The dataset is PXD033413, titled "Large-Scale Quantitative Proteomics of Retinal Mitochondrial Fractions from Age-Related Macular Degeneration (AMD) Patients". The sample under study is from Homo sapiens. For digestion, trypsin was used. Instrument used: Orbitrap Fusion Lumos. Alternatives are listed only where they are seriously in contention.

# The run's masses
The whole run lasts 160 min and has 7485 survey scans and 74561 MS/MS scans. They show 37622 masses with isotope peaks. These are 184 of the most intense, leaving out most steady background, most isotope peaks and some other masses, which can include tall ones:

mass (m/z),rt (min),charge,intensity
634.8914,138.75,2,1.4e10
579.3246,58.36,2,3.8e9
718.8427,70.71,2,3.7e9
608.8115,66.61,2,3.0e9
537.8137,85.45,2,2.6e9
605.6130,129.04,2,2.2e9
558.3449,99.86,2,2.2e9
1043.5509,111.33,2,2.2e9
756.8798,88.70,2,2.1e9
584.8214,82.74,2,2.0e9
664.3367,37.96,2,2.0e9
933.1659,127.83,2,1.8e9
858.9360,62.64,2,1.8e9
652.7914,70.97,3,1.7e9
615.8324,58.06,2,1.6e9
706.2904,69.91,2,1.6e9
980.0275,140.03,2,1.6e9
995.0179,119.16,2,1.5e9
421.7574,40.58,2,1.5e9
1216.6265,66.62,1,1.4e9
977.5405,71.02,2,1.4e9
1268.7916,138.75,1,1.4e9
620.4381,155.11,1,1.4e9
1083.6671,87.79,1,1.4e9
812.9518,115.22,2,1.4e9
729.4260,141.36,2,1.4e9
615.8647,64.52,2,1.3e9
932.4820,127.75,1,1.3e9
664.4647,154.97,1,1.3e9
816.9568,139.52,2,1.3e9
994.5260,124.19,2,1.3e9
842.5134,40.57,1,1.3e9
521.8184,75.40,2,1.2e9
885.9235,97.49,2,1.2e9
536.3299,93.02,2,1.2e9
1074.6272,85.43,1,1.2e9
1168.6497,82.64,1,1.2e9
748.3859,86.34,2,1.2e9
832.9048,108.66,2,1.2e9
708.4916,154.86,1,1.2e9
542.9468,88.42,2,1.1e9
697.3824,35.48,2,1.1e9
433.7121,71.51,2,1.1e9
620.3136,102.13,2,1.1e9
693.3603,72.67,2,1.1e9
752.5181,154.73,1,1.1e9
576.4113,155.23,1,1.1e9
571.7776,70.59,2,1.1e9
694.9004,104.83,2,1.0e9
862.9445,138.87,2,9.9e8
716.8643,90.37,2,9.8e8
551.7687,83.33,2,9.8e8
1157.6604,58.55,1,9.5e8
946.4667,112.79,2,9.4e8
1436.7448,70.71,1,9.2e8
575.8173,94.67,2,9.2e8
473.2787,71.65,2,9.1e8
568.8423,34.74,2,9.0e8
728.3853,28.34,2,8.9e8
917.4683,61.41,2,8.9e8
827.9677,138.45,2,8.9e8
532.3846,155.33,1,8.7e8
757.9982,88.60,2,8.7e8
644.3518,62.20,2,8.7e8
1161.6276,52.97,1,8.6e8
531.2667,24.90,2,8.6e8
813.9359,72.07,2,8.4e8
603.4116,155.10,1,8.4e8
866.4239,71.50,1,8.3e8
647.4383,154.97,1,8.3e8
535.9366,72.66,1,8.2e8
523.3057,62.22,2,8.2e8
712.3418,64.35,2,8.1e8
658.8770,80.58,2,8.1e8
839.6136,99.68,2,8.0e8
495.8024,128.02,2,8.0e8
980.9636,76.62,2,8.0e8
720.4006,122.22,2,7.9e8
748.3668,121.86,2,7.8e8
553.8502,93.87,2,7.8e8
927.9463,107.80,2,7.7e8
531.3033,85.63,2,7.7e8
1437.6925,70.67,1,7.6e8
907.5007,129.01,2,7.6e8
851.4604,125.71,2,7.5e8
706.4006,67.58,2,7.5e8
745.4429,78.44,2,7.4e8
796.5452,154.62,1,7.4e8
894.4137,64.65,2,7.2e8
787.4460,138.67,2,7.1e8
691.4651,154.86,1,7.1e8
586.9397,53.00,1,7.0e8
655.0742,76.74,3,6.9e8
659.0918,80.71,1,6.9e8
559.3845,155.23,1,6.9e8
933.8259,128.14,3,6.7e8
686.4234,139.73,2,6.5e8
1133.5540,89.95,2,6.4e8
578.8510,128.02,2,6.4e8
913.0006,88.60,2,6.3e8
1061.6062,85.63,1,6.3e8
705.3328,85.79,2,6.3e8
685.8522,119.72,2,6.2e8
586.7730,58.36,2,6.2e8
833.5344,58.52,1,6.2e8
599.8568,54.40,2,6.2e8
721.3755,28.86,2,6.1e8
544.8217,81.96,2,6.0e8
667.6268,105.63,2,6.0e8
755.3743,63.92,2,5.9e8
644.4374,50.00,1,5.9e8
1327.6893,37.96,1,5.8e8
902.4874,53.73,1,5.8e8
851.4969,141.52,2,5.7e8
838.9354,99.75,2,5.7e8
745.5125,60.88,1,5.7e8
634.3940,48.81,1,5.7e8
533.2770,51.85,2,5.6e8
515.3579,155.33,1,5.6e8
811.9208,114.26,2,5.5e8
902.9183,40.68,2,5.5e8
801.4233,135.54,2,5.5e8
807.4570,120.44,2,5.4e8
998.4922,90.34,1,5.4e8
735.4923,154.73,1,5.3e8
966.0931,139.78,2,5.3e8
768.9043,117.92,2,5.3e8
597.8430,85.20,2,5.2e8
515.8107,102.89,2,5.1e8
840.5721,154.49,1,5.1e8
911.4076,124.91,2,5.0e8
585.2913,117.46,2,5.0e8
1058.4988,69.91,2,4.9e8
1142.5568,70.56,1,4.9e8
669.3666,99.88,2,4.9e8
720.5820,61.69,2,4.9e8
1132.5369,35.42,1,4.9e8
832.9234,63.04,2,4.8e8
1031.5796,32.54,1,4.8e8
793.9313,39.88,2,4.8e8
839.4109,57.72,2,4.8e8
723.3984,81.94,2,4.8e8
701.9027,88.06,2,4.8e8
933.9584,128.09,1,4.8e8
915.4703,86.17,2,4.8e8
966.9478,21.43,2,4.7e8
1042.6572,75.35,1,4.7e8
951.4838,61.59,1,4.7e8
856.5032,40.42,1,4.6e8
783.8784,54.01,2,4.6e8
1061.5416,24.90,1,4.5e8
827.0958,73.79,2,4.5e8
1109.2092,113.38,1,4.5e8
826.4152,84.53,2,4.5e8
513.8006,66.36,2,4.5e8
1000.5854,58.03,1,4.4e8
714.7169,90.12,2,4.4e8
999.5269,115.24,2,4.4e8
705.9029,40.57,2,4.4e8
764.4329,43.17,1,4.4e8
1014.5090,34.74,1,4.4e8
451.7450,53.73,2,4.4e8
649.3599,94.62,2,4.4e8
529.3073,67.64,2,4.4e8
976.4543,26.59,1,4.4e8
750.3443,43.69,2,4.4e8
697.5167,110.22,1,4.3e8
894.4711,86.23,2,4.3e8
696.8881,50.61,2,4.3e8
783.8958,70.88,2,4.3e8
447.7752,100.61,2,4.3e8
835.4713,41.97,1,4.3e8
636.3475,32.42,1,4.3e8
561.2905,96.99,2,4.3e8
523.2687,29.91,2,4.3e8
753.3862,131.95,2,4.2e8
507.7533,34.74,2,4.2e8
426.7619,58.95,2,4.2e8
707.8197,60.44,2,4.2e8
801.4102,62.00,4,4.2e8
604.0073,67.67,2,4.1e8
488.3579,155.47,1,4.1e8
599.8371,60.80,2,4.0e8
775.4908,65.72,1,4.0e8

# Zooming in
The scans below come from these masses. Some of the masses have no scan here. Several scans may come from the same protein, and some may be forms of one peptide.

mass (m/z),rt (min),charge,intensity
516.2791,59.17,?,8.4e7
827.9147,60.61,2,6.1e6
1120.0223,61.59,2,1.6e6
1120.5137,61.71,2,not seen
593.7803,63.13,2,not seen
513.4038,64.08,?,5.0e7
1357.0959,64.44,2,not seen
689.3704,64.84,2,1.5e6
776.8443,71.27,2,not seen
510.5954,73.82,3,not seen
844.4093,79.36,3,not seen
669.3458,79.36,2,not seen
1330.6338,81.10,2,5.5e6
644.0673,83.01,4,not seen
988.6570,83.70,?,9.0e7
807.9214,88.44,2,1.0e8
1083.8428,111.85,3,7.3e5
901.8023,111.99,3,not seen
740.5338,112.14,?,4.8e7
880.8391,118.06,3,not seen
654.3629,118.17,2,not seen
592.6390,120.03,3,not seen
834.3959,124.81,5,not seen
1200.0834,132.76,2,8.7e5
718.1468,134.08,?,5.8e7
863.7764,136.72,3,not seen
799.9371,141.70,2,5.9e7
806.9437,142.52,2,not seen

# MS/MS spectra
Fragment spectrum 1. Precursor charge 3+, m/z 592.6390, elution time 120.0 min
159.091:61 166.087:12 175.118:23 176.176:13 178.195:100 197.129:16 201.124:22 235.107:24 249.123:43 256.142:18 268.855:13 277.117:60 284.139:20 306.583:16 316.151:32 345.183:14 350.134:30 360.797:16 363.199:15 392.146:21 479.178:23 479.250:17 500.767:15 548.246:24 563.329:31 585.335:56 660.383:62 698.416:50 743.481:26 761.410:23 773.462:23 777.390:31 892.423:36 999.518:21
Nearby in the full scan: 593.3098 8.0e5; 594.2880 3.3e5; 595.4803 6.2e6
Fragment matches:
- y1 +R, 175.12
- y3 +TS, 363.20
- y6 +WDL, 777.39
- y7 +D, 892.42
- b5, 585.34
- b6 +I, 698.42
- b8 +WD, 999.52
- y3-18, 345.18
- internal SVE, 316.15
- imm(W), 159.09
Putative peptide: RLSVEIWDWDLTSR
Conf.: very likely, 90%

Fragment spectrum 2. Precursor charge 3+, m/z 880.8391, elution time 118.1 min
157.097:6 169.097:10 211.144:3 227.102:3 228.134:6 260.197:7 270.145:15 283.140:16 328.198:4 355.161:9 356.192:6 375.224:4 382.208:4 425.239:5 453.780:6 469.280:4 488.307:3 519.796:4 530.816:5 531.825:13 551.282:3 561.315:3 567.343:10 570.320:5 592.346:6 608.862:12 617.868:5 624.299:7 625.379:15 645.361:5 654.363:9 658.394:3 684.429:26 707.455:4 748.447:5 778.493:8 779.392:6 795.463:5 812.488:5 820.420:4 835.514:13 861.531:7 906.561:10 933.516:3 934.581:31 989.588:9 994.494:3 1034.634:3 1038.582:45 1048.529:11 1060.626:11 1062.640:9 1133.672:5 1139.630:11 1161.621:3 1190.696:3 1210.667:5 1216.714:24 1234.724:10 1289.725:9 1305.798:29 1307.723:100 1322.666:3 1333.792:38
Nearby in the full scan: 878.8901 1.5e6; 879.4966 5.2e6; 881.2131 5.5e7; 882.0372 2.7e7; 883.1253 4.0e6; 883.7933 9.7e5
Fragment matches:
- y2 +LK, 260.20
- y3 +D, 375.22
- y4 +L, 488.31
- y6 +PV, 684.43
- y7 +Q, 812.49
- y9 +PE, 1038.58
- y9^2, 519.80
- y10 +T, 1139.63
- y10^2, 570.32
- y11 +A, 1210.67
- y12 +P, 1307.72
- y12^2, 654.36
- b2 +GV, 157.10
- b3 +A, 228.13
- b5 +GA, 356.19
- b6 +L, 469.28
- b7 +R, 625.38
- b9 +PL, 835.51
- b10 +V, 934.58
- b11 +Q, 1062.64
- b11^2, 531.83
- b12 +A, 1133.67
- b12^2, 567.34
- b13 +T, 1234.72
- b13^2, 617.87
- b14 +V, 1333.79
- y7-17, 795.46
- y10-18^2, 561.32
- y12-18^2, 645.36
- b13-18, 1216.71
- b13-18^2, 608.86
- b14-18^2, 658.39
- a5, 328.20
- a14, 1305.80
- internal PA, 169.10
- internal PL, 211.14
- internal PE, 227.10
- internal PAT, 270.15
- internal PEQ, 355.16
- internal PVLD, 425.24
- internal PEQPV, 551.28
- internal PATPEQ, 624.30
Putative peptide: GVAGALRPLVQATVPATPEQPVLDLK
Conf.: near certain, 99%

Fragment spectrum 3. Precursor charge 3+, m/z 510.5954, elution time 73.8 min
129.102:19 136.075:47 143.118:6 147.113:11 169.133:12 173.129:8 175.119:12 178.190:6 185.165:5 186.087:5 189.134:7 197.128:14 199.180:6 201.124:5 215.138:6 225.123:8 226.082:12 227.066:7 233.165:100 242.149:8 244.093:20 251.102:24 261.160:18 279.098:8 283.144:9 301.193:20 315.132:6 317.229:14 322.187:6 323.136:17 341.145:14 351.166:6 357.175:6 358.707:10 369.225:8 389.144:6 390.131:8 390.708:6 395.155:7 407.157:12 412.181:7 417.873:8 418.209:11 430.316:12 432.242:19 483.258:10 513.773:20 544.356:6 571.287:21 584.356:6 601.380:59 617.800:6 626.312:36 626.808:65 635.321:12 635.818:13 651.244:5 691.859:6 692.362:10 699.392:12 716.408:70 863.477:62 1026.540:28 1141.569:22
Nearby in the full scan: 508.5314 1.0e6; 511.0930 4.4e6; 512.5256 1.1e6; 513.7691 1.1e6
Fragment matches:
- y1 +R[Methyl], 189.13
- y2 +K, 317.23
- y3 +L, 430.32
- y4 +N, 544.36
- y5 +G, 601.38
- y5^2, 301.19
- y6 +D, 716.41
- y6^2, 358.71
- y7 +F, 863.48
- y7^2, 432.24
- y8 +Y, 1026.54
- y8^2, 513.77
- y9 +D, 1141.57
- y9^2, 571.29
- y10^2 +Q, 635.32
- y11^2 +L, 691.86
- b2 +FL, 261.16
- y5-17, 584.36
- y10-18^2, 626.31
- y10-17^2, 626.81
- a2, 233.17
- internal LQ, 242.15
- internal QD, 244.09
- internal DY-28, 251.10
- internal DY, 279.10
- internal LQD, 357.18
- internal QDY, 407.16
- imm(Y), 136.08
- y10^2 iso1, 635.82
Putative peptide: FLQDYFDGNLKR[Methyl]
Conf.: toss-up, 45%
Alternatives: FLQDYFDGNLK[Methyl]R, toss-up, 45%

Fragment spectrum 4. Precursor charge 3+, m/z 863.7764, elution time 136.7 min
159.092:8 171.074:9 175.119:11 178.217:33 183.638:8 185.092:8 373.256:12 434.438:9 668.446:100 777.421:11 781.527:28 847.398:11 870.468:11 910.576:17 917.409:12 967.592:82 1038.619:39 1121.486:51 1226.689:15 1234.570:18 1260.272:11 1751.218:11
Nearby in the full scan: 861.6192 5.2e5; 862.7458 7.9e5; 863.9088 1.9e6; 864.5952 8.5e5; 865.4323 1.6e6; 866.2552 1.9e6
Fragment matches:
- y3 +AIR[Methyl], 373.26
- y6 +PVV, 668.45
- y7 +I, 781.53
- y8 +E, 910.58
- y9 +G, 967.59
- y10 +A, 1038.62
- y12 +ST, 1226.69
- b8, 917.41
- b10 +FG, 1121.49
- b11 +L, 1234.57
Putative peptide: TFSHELSDFGLESTAGEIPVVAIR[Methyl]
Conf.: long shot, 35%

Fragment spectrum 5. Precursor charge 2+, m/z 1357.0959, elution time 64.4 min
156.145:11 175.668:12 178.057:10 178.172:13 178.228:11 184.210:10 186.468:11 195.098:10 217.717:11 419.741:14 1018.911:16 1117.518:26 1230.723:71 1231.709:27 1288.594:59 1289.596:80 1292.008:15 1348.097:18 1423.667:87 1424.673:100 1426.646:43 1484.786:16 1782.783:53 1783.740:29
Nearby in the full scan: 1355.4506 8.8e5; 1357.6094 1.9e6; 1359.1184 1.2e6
Fragment matches:
- y10, 1117.52
- y13 +GHD, 1426.65
- y16 +PC[Carbamidomethyl]V, 1782.78
- prec-18^2, 1348.10
Putative peptide: ELEGAGSWTPC[Carbamidomethyl]VGHDGGRDQQETNL
Conf.: toss-up, 60%

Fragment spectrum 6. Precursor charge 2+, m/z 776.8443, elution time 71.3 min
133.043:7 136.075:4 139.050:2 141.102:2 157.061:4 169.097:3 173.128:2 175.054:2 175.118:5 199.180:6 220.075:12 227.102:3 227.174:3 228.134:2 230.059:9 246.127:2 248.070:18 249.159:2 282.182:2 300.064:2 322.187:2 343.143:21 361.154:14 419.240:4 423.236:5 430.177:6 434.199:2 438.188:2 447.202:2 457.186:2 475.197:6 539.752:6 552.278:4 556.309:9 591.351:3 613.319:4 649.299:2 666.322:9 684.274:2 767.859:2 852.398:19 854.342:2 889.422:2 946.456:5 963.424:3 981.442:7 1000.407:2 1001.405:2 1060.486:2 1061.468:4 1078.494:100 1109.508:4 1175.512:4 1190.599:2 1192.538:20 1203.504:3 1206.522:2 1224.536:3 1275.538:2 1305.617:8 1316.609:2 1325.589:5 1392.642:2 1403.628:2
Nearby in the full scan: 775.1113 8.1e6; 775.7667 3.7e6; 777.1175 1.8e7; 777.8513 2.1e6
Fragment matches:
- y1 +R, 175.12
- y2 +F, 322.19
- y3 +T, 423.24
- y4 +E, 552.28
- y5 +N, 666.32
- y6 +W, 852.40
- y7 +E, 981.44
- y8 +P, 1078.49
- y8^2, 539.75
- y9 +N, 1192.54
- y10 +L, 1305.62
- y11 +S, 1392.64
- b2 +C[Carbamidomethyl]S, 248.07
- b3 +L, 361.15
- b4 +N, 475.20
- b8, 1001.41
- y5-17, 649.30
- y7-18, 963.42
- y8-18, 1060.49
- y8-17, 1061.47
- y9-17, 1175.51
- b2-18, 230.06
- b3-18, 343.14
- b4-18, 457.19
- a1, 133.04
- a2, 220.08
- a4, 447.20
- internal PE, 227.10
- internal LN, 228.13
Putative peptide: C[Carbamidomethyl]SLNPEWNETFR
Conf.: near certain, 99%

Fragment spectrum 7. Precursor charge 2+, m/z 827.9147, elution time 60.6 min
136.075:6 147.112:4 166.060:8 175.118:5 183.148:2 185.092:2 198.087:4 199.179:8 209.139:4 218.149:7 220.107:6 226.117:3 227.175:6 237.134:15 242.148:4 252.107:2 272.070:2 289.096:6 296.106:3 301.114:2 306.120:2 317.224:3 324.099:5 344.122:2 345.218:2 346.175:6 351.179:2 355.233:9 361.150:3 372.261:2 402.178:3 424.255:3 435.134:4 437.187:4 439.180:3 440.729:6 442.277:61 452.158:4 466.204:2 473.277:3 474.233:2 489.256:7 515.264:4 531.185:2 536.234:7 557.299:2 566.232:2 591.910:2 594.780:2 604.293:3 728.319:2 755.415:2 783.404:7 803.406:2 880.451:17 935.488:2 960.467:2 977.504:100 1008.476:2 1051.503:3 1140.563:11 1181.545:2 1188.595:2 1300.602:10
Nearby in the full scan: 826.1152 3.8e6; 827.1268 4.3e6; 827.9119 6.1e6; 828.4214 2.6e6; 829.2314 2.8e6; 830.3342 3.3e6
Fragment matches:
- y1 +R, 175.12
- y4 +PAV, 442.28
- y5 +D, 557.30
- y7 +PE, 783.40
- y8 +P, 880.45
- y8^2, 440.73
- y9 +P, 977.50
- y9^2, 489.26
- y10 +Y, 1140.56
- y11 +C[Carbamidomethyl], 1300.60
- b2 +LL, 227.18
- b3 +Q, 355.23
- b4 +C[Carbamidomethyl], 515.26
- y9-17, 960.47
- a2, 199.18
- internal LQ, 242.15
- internal QC[Carbamidomethyl], 289.10
- internal C[Carbamidomethyl]Y-28, 296.11
- internal C[Carbamidomethyl]Y, 324.10
- internal LQC[Carbamidomethyl], 402.18
- internal PPED, 439.18
- internal QC[Carbamidomethyl]Y, 452.16
- internal PPPED, 536.23
- imm(Y), 136.08
Putative peptide: LLQC[Carbamidomethyl]YPPPEDPAVR
Conf.: near certain, 99%

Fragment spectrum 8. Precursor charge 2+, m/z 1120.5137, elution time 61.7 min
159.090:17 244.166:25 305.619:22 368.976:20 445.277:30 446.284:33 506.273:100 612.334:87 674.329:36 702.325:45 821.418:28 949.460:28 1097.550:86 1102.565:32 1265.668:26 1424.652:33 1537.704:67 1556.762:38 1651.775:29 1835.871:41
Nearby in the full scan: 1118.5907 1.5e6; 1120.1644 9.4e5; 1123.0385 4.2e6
Fragment matches:
- y4, 506.27
- y7 +ISD, 821.42
- y13, 1537.70
- y17, 1835.87
- b7, 702.33
- a7, 674.33
Putative peptide: KC[Carbamidomethyl]N[Deamidated]GGAINC[Carbamidomethyl]TNVQISDSPFR selected as M+1
Conf.: very likely, 90%

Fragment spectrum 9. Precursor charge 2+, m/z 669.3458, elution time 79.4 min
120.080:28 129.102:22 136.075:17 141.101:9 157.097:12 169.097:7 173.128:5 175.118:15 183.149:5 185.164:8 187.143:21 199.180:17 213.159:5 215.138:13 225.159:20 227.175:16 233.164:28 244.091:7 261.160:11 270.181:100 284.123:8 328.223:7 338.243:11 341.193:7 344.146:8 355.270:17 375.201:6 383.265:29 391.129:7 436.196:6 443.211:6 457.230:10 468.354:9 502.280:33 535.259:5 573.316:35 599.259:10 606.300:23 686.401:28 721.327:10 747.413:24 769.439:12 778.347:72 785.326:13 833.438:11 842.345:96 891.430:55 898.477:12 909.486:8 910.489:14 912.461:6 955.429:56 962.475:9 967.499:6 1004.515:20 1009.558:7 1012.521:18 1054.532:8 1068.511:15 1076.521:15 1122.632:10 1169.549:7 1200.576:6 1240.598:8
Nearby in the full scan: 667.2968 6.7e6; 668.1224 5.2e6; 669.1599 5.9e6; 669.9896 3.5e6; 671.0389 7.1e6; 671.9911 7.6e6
Fragment matches:
- y1 +R, 175.12
- y3 +NM[Oxidation], 436.20
- y4 +Y, 599.26
- y6 +DA, 785.33
- y7 +G, 842.35
- y8 +L, 955.43
- y9 +L, 1068.51
- b2 +GV, 157.10
- b3 +L, 270.18
- b4 +L, 383.27
- y4-64, 535.26
- y5-64, 606.30
- y6-64, 721.33
- y7-64, 778.35
- y8-64, 891.43
- y9-64, 1004.52
- a2, 129.10
- a4, 355.27
- internal GDA, 244.09
- imm(Y), 136.08
Putative peptide: GVLLLGDAYNM[Oxidation]R
Conf.: near certain, 99%

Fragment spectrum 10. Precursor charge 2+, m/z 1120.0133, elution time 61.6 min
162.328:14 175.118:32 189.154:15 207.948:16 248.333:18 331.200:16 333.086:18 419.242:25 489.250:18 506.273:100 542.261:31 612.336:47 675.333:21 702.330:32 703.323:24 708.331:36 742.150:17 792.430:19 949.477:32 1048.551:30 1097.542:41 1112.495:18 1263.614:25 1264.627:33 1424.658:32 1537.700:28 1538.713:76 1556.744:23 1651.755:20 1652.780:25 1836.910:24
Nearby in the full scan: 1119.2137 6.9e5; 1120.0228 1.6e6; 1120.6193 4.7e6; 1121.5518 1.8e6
Fragment matches:
- y1 +R, 175.12
- y3 +PF, 419.24
- y4 +S, 506.27
- y6 +SD, 708.33
- y8 +QI, 949.48
- y9 +V, 1048.55
- y11 +TN[Deamidated], 1264.63
- y12 +C[Carbamidomethyl], 1424.66
- y13 +N, 1538.71
- y14 +I, 1651.76
- y4-17, 489.25
Putative peptide: KC[Carbamidomethyl]NGGAINC[Carbamidomethyl]TN[Deamidated]VQISDSPFR
Conf.: very likely, 85%
Alternatives: KC[Carbamidomethyl]N[Deamidated]GGAINC[Carbamidomethyl]TNVQISDSPFR, long shot, 10%

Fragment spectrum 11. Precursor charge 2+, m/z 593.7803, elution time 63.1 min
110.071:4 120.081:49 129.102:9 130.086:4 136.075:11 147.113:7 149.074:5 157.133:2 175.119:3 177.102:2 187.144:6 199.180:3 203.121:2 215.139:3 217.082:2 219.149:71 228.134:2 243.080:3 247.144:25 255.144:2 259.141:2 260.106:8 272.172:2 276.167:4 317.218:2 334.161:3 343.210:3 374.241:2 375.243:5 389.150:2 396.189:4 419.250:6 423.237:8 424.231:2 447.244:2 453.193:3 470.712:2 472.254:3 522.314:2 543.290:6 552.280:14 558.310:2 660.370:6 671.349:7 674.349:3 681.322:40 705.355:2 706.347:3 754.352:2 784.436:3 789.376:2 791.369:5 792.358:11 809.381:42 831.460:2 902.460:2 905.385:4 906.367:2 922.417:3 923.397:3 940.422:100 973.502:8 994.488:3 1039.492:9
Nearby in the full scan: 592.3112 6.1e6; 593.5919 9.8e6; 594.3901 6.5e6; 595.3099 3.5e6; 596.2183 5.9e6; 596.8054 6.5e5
Fragment matches:
- y2 +SR[Methyl], 276.17
- y3 +F, 423.24
- y4 +E, 552.28
- y5 +E, 681.32
- y6 +Q, 809.38
- y7 +M, 940.42
- y7^2, 470.71
- y8 +V, 1039.49
- b2 +FV, 247.14
- y2-17, 259.14
- y6-18, 791.37
- y6-17, 792.36
- y6-18^2, 396.19
- y7-18, 922.42
- y7-17, 923.40
- a2, 219.15
- internal MQ, 260.11
- internal MQE, 389.15
- imm(F), 120.08
Putative peptide: FVMQEEFSR[Methyl]
Conf.: likely, 65%

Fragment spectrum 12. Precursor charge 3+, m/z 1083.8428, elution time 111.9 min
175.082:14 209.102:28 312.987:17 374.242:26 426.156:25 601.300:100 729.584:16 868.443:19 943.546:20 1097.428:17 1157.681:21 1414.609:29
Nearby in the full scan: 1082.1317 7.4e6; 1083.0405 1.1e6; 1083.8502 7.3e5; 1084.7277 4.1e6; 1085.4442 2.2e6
Fragment matches:
- y3 +NIK, 374.24
- y9, 943.55
- y11 +TI, 1157.68
- b2 +HA, 209.10
- b4 +GC[Carbamidomethyl], 426.16
Putative peptide: HAGC[Carbamidomethyl]PC[Carbamidomethyl]VTASMDDIYFEHTISVGQVVNIK selected as M+1
Conf.: toss-up, 60%

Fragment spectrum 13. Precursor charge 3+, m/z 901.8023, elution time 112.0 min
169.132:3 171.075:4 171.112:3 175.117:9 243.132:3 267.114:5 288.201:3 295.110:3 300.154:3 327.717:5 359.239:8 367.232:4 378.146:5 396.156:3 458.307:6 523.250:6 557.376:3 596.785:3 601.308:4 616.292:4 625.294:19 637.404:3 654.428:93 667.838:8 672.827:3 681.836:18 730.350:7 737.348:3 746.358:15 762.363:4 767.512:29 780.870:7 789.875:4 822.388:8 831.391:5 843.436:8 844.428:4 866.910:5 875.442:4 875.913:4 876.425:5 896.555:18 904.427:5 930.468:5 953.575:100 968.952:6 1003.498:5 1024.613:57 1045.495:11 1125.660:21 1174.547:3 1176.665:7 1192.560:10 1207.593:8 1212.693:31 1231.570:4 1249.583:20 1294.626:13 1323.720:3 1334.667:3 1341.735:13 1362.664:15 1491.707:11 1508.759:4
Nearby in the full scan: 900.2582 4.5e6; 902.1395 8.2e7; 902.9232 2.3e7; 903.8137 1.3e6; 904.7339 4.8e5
Fragment matches:
- y1 +R, 175.12
- y2 +I, 288.20
- y3 +A, 359.24
- y4 +V, 458.31
- y5 +V, 557.38
- y6 +P, 654.43
- y6^2, 327.72
- y7 +I, 767.51
- y8 +E, 896.56
- y9 +G, 953.58
- y10 +A, 1024.61
- y11 +T, 1125.66
- y12 +S, 1212.69
- y13 +E, 1341.74
- b5, 601.31
- b6 +E, 730.35
- b7 +L, 843.44
- b8 +S, 930.47
- b9 +D, 1045.50
- b9^2, 523.25
- b10 +F, 1192.56
- b10^2, 596.79
- b11 +G, 1249.58
- b11^2, 625.29
- b12 +L, 1362.66
- b12^2, 681.84
- b13 +E, 1491.71
- b13^2, 746.36
- b14^2 +S, 789.88
- b16^2 +TA, 875.91
- b17^2 +G, 904.43
- b18^2 +E, 968.95
- y6-17, 637.40
- y13-18, 1323.72
- b10-18, 1174.55
- b11-18, 1231.57
- b11-18^2, 616.29
- b12-18^2, 672.83
- b13-18^2, 737.35
- b14-18^2, 780.87
- b15-18^2, 831.39
- b16-18^2, 866.91
- a12, 1334.67
- internal GL, 171.11
- internal EL, 243.13
- internal GLE, 300.15
- internal PVVA, 367.23
Putative peptide: KTFSHELSDFGLESTAGEIPVVAIR
Conf.: near certain, 99%
Probable co-eluting peptide: YMTISGFQIEETIDR, 2+, precursor 901.93. Ions: b2 295.11, b3 396.16, y6 762.36, y7 875.44, y8 1003.50, y10 1207.59, y11 1294.63, y13 1508.76

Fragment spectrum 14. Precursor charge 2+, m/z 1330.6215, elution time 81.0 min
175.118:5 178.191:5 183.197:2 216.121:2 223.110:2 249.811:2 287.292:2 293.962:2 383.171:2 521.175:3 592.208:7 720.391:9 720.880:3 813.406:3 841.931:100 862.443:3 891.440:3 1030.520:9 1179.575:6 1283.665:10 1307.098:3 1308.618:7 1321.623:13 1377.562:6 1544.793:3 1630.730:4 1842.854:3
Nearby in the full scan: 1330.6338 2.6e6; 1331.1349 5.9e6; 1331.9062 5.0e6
Fragment matches:
- y1 +R, 175.12
- y9, 862.44
- y11 +PA, 1030.52
- y14 +PGV, 1283.67
- y15^2 +R, 720.39
- y17^2 +GE, 813.41
- y18^2 +G, 841.93
- y25^2, 1179.58
- b4, 521.18
- b5 +A, 592.21
- b13, 1377.56
- b16 +PGV, 1630.73
- prec-18^2, 1321.62
Putative peptide: [Acetyl]-MESMAVATDGGERPGVPAGSGLSASQR
Conf.: very likely, 90%

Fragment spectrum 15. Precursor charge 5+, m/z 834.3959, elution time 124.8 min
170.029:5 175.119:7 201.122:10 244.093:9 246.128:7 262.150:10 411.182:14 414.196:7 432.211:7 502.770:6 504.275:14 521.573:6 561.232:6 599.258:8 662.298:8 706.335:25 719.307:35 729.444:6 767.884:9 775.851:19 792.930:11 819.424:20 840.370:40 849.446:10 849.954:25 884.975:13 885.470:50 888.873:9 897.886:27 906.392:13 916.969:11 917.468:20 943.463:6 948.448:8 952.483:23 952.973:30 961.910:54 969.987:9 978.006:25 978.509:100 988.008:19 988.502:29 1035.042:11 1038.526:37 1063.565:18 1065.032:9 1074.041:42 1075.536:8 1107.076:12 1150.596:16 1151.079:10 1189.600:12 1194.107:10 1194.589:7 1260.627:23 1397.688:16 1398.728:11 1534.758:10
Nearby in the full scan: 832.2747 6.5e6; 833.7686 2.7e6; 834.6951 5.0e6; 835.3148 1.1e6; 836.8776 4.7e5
Fragment matches:
- y1 +R, 175.12
- y2 +S, 262.15
- y4 +IE, 504.28
- y6 +SD, 706.34
- y7 +I, 819.42
- y10 +ELQ, 1189.60
- y11 +A, 1260.63
- y12 +H, 1397.69
- y13 +H, 1534.76
- y13^2, 767.88
- y16^2 +AQV, 916.97
- y17^2 +A, 952.48
- y18^2 +A, 988.01
- y19^2 +T, 1038.53
- y20^2 +A, 1074.04
- b3 +C[Carbamidomethyl]IH, 411.18
- b13^2, 719.31
- b14^2 +L, 775.85
- b15^2 +E, 840.37
- b16^2 +D, 897.89
- b17^2 +Q, 961.91
- y20-18^2, 1065.03
- b16-18^2, 888.87
- a2, 246.13
- internal IS, 201.12
- internal DQ, 244.09
- internal DQVA, 414.20
- y16^2 iso1, 917.47
- y18^2 iso1, 988.50
Putative peptide: C[Carbamidomethyl]IHSGTDETHLADLEDQVATAAAQVHHAELQISDIESR
Conf.: near certain, 99%

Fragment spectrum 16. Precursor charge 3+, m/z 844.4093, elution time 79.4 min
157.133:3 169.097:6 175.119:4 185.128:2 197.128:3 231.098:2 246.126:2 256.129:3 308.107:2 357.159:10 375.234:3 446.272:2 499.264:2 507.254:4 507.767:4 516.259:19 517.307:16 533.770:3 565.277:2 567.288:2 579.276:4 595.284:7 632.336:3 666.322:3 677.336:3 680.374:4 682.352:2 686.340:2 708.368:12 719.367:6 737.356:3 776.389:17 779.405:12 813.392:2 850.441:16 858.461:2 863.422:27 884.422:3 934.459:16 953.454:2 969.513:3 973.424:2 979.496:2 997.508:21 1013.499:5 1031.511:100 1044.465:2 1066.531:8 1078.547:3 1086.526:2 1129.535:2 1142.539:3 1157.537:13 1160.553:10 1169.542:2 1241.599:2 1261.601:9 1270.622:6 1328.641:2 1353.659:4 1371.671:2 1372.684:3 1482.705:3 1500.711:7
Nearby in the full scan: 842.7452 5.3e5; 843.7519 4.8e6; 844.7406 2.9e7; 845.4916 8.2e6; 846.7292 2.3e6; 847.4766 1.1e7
Fragment matches:
- y1 +R, 175.12
- y3 +SI, 375.23
- y4 +A, 446.27
- y5 +A, 517.31
- y6 +D, 632.34
- y7 +S, 719.37
- y8 +G, 776.39
- y9 +S, 863.42
- y10 +A, 934.46
- y11 +P, 1031.51
- y11^2, 516.26
- y12 +E, 1160.55
- y13 +T, 1261.60
- b2 +LA, 185.13
- b6, 595.28
- b7 +I, 708.37
- b8 +A, 779.41
- b9 +A, 850.44
- b10 +F, 997.51
- b11 +C[Carbamidomethyl], 1157.54
- b11^2, 579.28
- b12 +L, 1270.62
- b13 +T, 1371.67
- b13^2, 686.34
- b14 +E, 1500.71
- y11-18, 1013.50
- y11-18^2, 507.25
- y12-18, 1142.54
- b10-18, 979.50
- b13-18, 1353.66
- b13-18^2, 677.34
- b14-18, 1482.71
- a2, 157.13
- a6, 567.29
- a7, 680.37
- a10, 969.51
- internal PA, 169.10
- internal TE, 231.10
- internal PAS, 256.13
- internal FC[Carbamidomethyl], 308.11
- b13 iso1, 1372.68
Putative peptide: LASGEHIAAFC[Carbamidomethyl]LTEPASGSDAASIR
Conf.: near certain, 99%

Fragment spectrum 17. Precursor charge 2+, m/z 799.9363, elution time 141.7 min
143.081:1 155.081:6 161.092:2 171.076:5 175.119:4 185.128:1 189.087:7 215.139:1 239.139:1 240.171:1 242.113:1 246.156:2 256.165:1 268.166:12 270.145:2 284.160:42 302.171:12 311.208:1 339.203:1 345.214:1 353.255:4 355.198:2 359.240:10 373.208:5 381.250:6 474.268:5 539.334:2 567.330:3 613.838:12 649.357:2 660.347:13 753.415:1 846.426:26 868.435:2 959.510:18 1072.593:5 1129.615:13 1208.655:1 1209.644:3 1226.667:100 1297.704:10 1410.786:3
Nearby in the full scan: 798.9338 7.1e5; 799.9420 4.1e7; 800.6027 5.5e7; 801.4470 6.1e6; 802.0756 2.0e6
Fragment matches:
- y1 +R, 175.12
- y2 +A, 246.16
- y3 +L, 359.24
- y4 +D, 474.27
- y5 +W, 660.35
- y6 +W, 846.43
- y7 +L, 959.51
- y8 +L, 1072.59
- y9 +G, 1129.62
- y10 +P, 1226.67
- y10^2, 613.84
- y11 +A, 1297.70
- y11^2, 649.36
- y12 +L, 1410.79
- b2 +ST, 189.09
- b3 +L, 302.17
- b4 +A, 373.21
- y10-18, 1208.66
- y10-17, 1209.64
- b2-18, 171.08
- b3-18, 284.16
- b4-18, 355.20
- a2, 161.09
- a4, 345.21
- internal PG, 155.08
- internal LA, 185.13
- internal TL, 215.14
- internal PGL, 268.17
- internal LAPG, 339.20
- internal PGLL, 381.25
- internal PGLLW, 567.33
Putative peptide: STLAPGLLWWDLAR
Conf.: near certain, 99%

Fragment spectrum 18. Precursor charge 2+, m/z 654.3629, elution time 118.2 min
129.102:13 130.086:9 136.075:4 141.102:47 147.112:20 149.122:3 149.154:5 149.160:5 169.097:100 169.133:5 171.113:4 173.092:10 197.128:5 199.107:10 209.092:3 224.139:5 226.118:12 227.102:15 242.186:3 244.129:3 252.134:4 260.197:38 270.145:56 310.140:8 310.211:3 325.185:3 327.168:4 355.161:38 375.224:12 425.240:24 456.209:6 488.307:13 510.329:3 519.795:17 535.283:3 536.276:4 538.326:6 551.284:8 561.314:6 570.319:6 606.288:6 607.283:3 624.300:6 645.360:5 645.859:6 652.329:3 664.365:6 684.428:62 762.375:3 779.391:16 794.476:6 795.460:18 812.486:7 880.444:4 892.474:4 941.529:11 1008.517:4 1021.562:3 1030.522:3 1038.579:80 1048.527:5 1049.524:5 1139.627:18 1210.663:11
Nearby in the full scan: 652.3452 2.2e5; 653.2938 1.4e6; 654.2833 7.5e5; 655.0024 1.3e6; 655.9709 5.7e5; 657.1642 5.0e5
Compared with scan 2, the neutral mass is about 1332.78 Da lighter. The peaks in common include that scan's y4, y6, y7, y9, y9^2, y10, y10^2 and y11.
Fragment matches:
- y1 +K, 147.11
- y2 +L, 260.20
- y3 +D, 375.22
- y4 +L, 488.31
- y6 +PV, 684.43
- y7 +Q, 812.49
- y8 +E, 941.53
- y9 +P, 1038.58
- y9^2, 519.80
- y10 +T, 1139.63
- y10^2, 570.32
- y11 +A, 1210.66
- b2 +PA, 169.10
- b3 +T, 270.15
- b6 +PEQ, 624.30
- b10, 1048.53
- y1-18, 129.10
- y1-17, 130.09
- y2-18, 242.19
- y7-18, 794.48
- y7-17, 795.46
- y9-17, 1021.56
- y10-18^2, 561.31
- b3-18, 252.13
- b6-18, 606.29
- b10-18, 1030.52
- a2, 141.10
- prec-18^2, 645.36
- internal PV-28, 169.13
- internal TP-28, 171.11
- internal AT, 173.09
- internal PV, 197.13
- internal TP, 199.11
- internal PE-18, 209.09
- internal QP, 226.12
- internal PE, 227.10
- internal PVL, 310.21
- internal QPV, 325.19
- internal PEQ, 355.16
- internal PVLD, 425.24
- internal TPEQ, 456.21
- internal PVLDL, 538.33
- internal PEQPV, 551.28
- internal PEQPVL, 664.37
- prec-18^2 iso1, 645.86
- b10 iso1, 1049.52
Putative peptide: PATPEQPVLDLK
Conf.: near certain, 99%

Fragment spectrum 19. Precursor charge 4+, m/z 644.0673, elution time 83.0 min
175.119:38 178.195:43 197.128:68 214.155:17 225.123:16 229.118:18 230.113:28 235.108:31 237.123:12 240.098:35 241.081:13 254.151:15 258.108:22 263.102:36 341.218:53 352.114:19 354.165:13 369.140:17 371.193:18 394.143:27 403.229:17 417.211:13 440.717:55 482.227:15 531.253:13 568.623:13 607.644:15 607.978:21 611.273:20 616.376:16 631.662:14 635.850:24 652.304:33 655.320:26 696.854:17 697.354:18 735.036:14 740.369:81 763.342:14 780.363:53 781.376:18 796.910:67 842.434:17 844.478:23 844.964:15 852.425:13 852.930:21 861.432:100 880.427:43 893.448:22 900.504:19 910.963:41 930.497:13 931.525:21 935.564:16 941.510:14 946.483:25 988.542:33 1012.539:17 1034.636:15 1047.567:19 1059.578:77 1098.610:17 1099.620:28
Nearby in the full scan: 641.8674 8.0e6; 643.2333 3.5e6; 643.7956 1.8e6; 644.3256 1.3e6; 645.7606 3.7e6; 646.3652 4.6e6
Fragment matches:
- y1 +R, 175.12
- y3 +LD, 403.23
- y5 +HD, 655.32
- y7 +PQ, 880.43
- y7^2, 440.72
- y11^2, 696.85
- y12^2 +S, 740.37
- y13^2 +L, 796.91
- y14^2 +E, 861.43
- y15^2 +V, 910.96
- y15^3, 607.64
- y16^2 +A, 946.48
- b2 +[Glu->pyro-Glu]-EI, 225.12
- b3 +E, 354.17
- b4 +Q, 482.23
- b5 +E, 611.27
- y14-17^2, 852.93
- a2, 197.13
- internal VE, 229.12
- internal EQ-28, 230.11
- internal EQ-18, 240.10
- internal EQ, 258.11
- internal IEQ, 371.19
- y15^3 iso1, 607.98
- y11^2 iso1, 697.35
Putative peptide: [Glu->pyro-Glu]-EIEQEAAVELSQLRDPQHDLDR
Conf.: likely, 70%

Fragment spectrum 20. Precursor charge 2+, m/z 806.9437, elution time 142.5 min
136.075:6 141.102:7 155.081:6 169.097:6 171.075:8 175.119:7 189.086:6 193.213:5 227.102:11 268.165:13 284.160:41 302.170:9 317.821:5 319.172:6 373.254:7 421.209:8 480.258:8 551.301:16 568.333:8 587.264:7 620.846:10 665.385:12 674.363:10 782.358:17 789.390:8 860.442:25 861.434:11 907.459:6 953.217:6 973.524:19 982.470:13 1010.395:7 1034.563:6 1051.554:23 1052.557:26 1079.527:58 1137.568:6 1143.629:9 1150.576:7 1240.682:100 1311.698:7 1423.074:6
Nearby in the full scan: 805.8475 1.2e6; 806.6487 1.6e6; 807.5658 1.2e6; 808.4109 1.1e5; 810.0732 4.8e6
Fragment matches: nothing assigned
Putative peptide: unassigned

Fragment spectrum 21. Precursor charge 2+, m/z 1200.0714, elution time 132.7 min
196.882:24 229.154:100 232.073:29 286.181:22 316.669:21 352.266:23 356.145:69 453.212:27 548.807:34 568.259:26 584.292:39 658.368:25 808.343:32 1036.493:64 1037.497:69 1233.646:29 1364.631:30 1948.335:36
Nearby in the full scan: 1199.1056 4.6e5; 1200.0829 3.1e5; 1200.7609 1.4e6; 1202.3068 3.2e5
Fragment matches:
- y2 +PI, 229.15
- y5 +PEE, 584.29
- y10, 1036.49
- internal PEE, 356.15
- internal PGSPN, 453.21
- y10 iso1, 1037.50
Putative peptide: MLAPDPDPNGELLPGSPNPEEPI
Conf.: toss-up, 60%

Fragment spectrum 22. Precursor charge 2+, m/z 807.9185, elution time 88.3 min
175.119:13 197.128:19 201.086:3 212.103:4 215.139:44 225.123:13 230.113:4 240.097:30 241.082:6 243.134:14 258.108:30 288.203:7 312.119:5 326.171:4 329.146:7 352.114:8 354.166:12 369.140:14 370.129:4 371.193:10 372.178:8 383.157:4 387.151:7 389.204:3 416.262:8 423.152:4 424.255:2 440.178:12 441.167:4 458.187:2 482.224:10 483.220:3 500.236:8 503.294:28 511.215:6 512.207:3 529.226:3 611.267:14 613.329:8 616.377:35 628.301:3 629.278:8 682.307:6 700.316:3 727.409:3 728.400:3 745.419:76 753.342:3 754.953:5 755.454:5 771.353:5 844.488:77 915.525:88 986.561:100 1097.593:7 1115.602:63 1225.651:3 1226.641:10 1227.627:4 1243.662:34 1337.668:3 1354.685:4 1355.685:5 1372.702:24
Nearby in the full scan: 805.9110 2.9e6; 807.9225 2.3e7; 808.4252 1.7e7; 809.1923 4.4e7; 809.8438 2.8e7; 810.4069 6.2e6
Fragment matches:
- y1 +R, 175.12
- y2 +L, 288.20
- y3 +Q, 416.26
- y4 +S, 503.29
- y5 +L, 616.38
- y6 +E, 745.42
- y7 +V, 844.49
- y8 +A, 915.53
- y9 +A, 986.56
- y10 +E, 1115.60
- y11 +Q, 1243.66
- y12 +E, 1372.70
- b2 +EI, 243.13
- b3 +E, 372.18
- b4 +Q, 500.24
- b5 +E, 629.28
- b6 +A, 700.32
- b7 +A, 771.35
- y6-18, 727.41
- y6-17, 728.40
- y10-18, 1097.59
- y11-18, 1225.65
- y11-17, 1226.64
- y11-18^2, 613.33
- y12-18, 1354.69
- y12-17, 1355.69
- b2-18, 225.12
- b3-18, 354.17
- b4-18, 482.22
- b5-18, 611.27
- b6-18, 682.31
- b7-18, 753.34
- a2, 215.14
- internal EA, 201.09
- internal EQ-28, 230.11
- internal EQ-18, 240.10
- internal EQ, 258.11
- internal QEA, 329.15
- internal EQE-18, 369.14
- internal IEQ, 371.19
- internal EQE, 387.15
- internal EQEA, 458.19
Putative peptide: EIEQEAAVELSQLR
Conf.: near certain, 99%

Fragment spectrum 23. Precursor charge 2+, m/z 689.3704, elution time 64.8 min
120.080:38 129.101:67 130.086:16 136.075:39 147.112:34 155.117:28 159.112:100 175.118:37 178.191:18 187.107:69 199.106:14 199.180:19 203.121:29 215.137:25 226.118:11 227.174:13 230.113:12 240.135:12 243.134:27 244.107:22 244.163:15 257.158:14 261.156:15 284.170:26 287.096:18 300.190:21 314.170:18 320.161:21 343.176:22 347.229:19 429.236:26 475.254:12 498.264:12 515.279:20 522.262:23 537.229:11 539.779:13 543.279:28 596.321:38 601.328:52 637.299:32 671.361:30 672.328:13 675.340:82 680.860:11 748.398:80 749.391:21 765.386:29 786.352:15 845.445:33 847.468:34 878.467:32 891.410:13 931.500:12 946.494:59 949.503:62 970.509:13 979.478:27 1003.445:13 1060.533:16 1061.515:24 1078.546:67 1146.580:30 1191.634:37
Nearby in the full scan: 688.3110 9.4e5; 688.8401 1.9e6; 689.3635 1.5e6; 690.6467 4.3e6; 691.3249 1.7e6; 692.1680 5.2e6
Fragment matches:
- y1 +K, 147.11
- y2 +N, 261.16
- y4 +NF, 522.26
- y5 +D, 637.30
- y6 +K, 765.39
- y7 +L, 878.47
- y8 +A, 949.50
- y8^2, 475.25
- y9 +E, 1078.55
- y9^2, 539.78
- y10 +I, 1191.63
- y10^2, 596.32
- b2 +SV, 187.11
- b3 +I, 300.19
- b4 +E, 429.24
- b9, 970.51
- y1-18, 129.10
- y1-17, 130.09
- y8-18, 931.50
- y9-18, 1060.53
- y9-17, 1061.52
- a2, 159.11
- prec-17^2, 680.86
- internal IE-28, 215.14
- internal IE, 243.13
- internal IEA, 314.17
- imm(F), 120.08
Putative peptide: SVIEALKDNFNK
Conf.: near certain, 99%

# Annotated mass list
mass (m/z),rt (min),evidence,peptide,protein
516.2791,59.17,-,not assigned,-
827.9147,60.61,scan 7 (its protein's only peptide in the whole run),LLQC[Carbamidomethyl]YPPPEDPAVR,AP2A2 (or a close relative) (rests on one peptide)
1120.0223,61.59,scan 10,KC[Carbamidomethyl]NGGAINC[Carbamidomethyl]TN[Deamidated]VQISDSPFR (site uncertain),PPA2
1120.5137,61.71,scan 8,KC[Carbamidomethyl]N[Deamidated]GGAINC[Carbamidomethyl]TNVQISDSPFR selected as M+1,PPA2
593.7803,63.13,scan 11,FVMQEEFSR[Methyl] (uncertain),"PDIA3, if the peptide is right"
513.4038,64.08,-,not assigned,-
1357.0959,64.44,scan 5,ELEGAGSWTPC[Carbamidomethyl]VGHDGGRDQQETNL (uncertain),"SLC5A5, if the peptide is right"
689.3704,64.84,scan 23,SVIEALKDNFNK,MRRF
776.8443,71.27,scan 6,C[Carbamidomethyl]SLNPEWNETFR,PRKCB
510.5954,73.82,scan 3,FLQDYFDGNLKR[Methyl] (site uncertain),PDIA3
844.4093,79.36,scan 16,LASGEHIAAFC[Carbamidomethyl]LTEPASGSDAASIR,ACAD9
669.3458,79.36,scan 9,GVLLLGDAYNM[Oxidation]R,SQLE
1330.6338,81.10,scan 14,[Acetyl]-MESMAVATDGGERPGVPAGSGLSASQR,CAMLG
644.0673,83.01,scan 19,[Glu->pyro-Glu]-EIEQEAAVELSQLRDPQHDLDR (uncertain),"UQCRFS1, if the peptide is right"
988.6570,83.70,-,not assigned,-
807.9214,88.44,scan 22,EIEQEAAVELSQLR,UQCRFS1
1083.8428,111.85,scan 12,HAGC[Carbamidomethyl]PC[Carbamidomethyl]VTASMDDIYFEHTISVGQVVNIK selected as M+1 (uncertain),"ACOT11, if the peptide is right"
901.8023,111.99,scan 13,KTFSHELSDFGLESTAGEIPVVAIR,PDIA3
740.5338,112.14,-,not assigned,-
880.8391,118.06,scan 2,GVAGALRPLVQATVPATPEQPVLDLK,UQCRFS1 (or a close relative)
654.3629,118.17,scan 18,PATPEQPVLDLK,UQCRFS1 (or a close relative)
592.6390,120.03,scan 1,RLSVEIWDWDLTSR,PRKCB
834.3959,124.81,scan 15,C[Carbamidomethyl]IHSGTDETHLADLEDQVATAAAQVHHAELQISDIESR,MYRIP
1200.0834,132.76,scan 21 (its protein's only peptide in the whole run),MLAPDPDPNGELLPGSPNPEEPI (uncertain),"SLC16A2, if the peptide is right (rests on one peptide)"
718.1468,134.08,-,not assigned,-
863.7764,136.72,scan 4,TFSHELSDFGLESTAGEIPVVAIR[Methyl] (only a guess),"PDIA3, if the peptide is right"
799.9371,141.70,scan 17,STLAPGLLWWDLAR,SLC5A5
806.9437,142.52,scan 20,not assigned,-

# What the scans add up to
- Scans 1 and 6: 2 peptides of Protein kinase C beta type (PRKCB, P05771). These scans cover residues 217-228 and 239-252 of its 671 residues.
- Scans 2, 18 and 22: 3 peptides of Cytochrome b-c1 complex subunit Rieske, mitochondrial (UQCRFS1, P47985). These scans cover residues 21-46 and 183-196 of its 274 residues. 2 of the peptides could also come from a close relative. Scan 19 may belong here too.
- Scans 3 and 13: 2 peptides of Protein disulfide-isomerase A3 (PDIA3, P30101). These scans cover residues 305-329 and 352-363 of its 505 residues. Scans 4 and 11 may belong here too.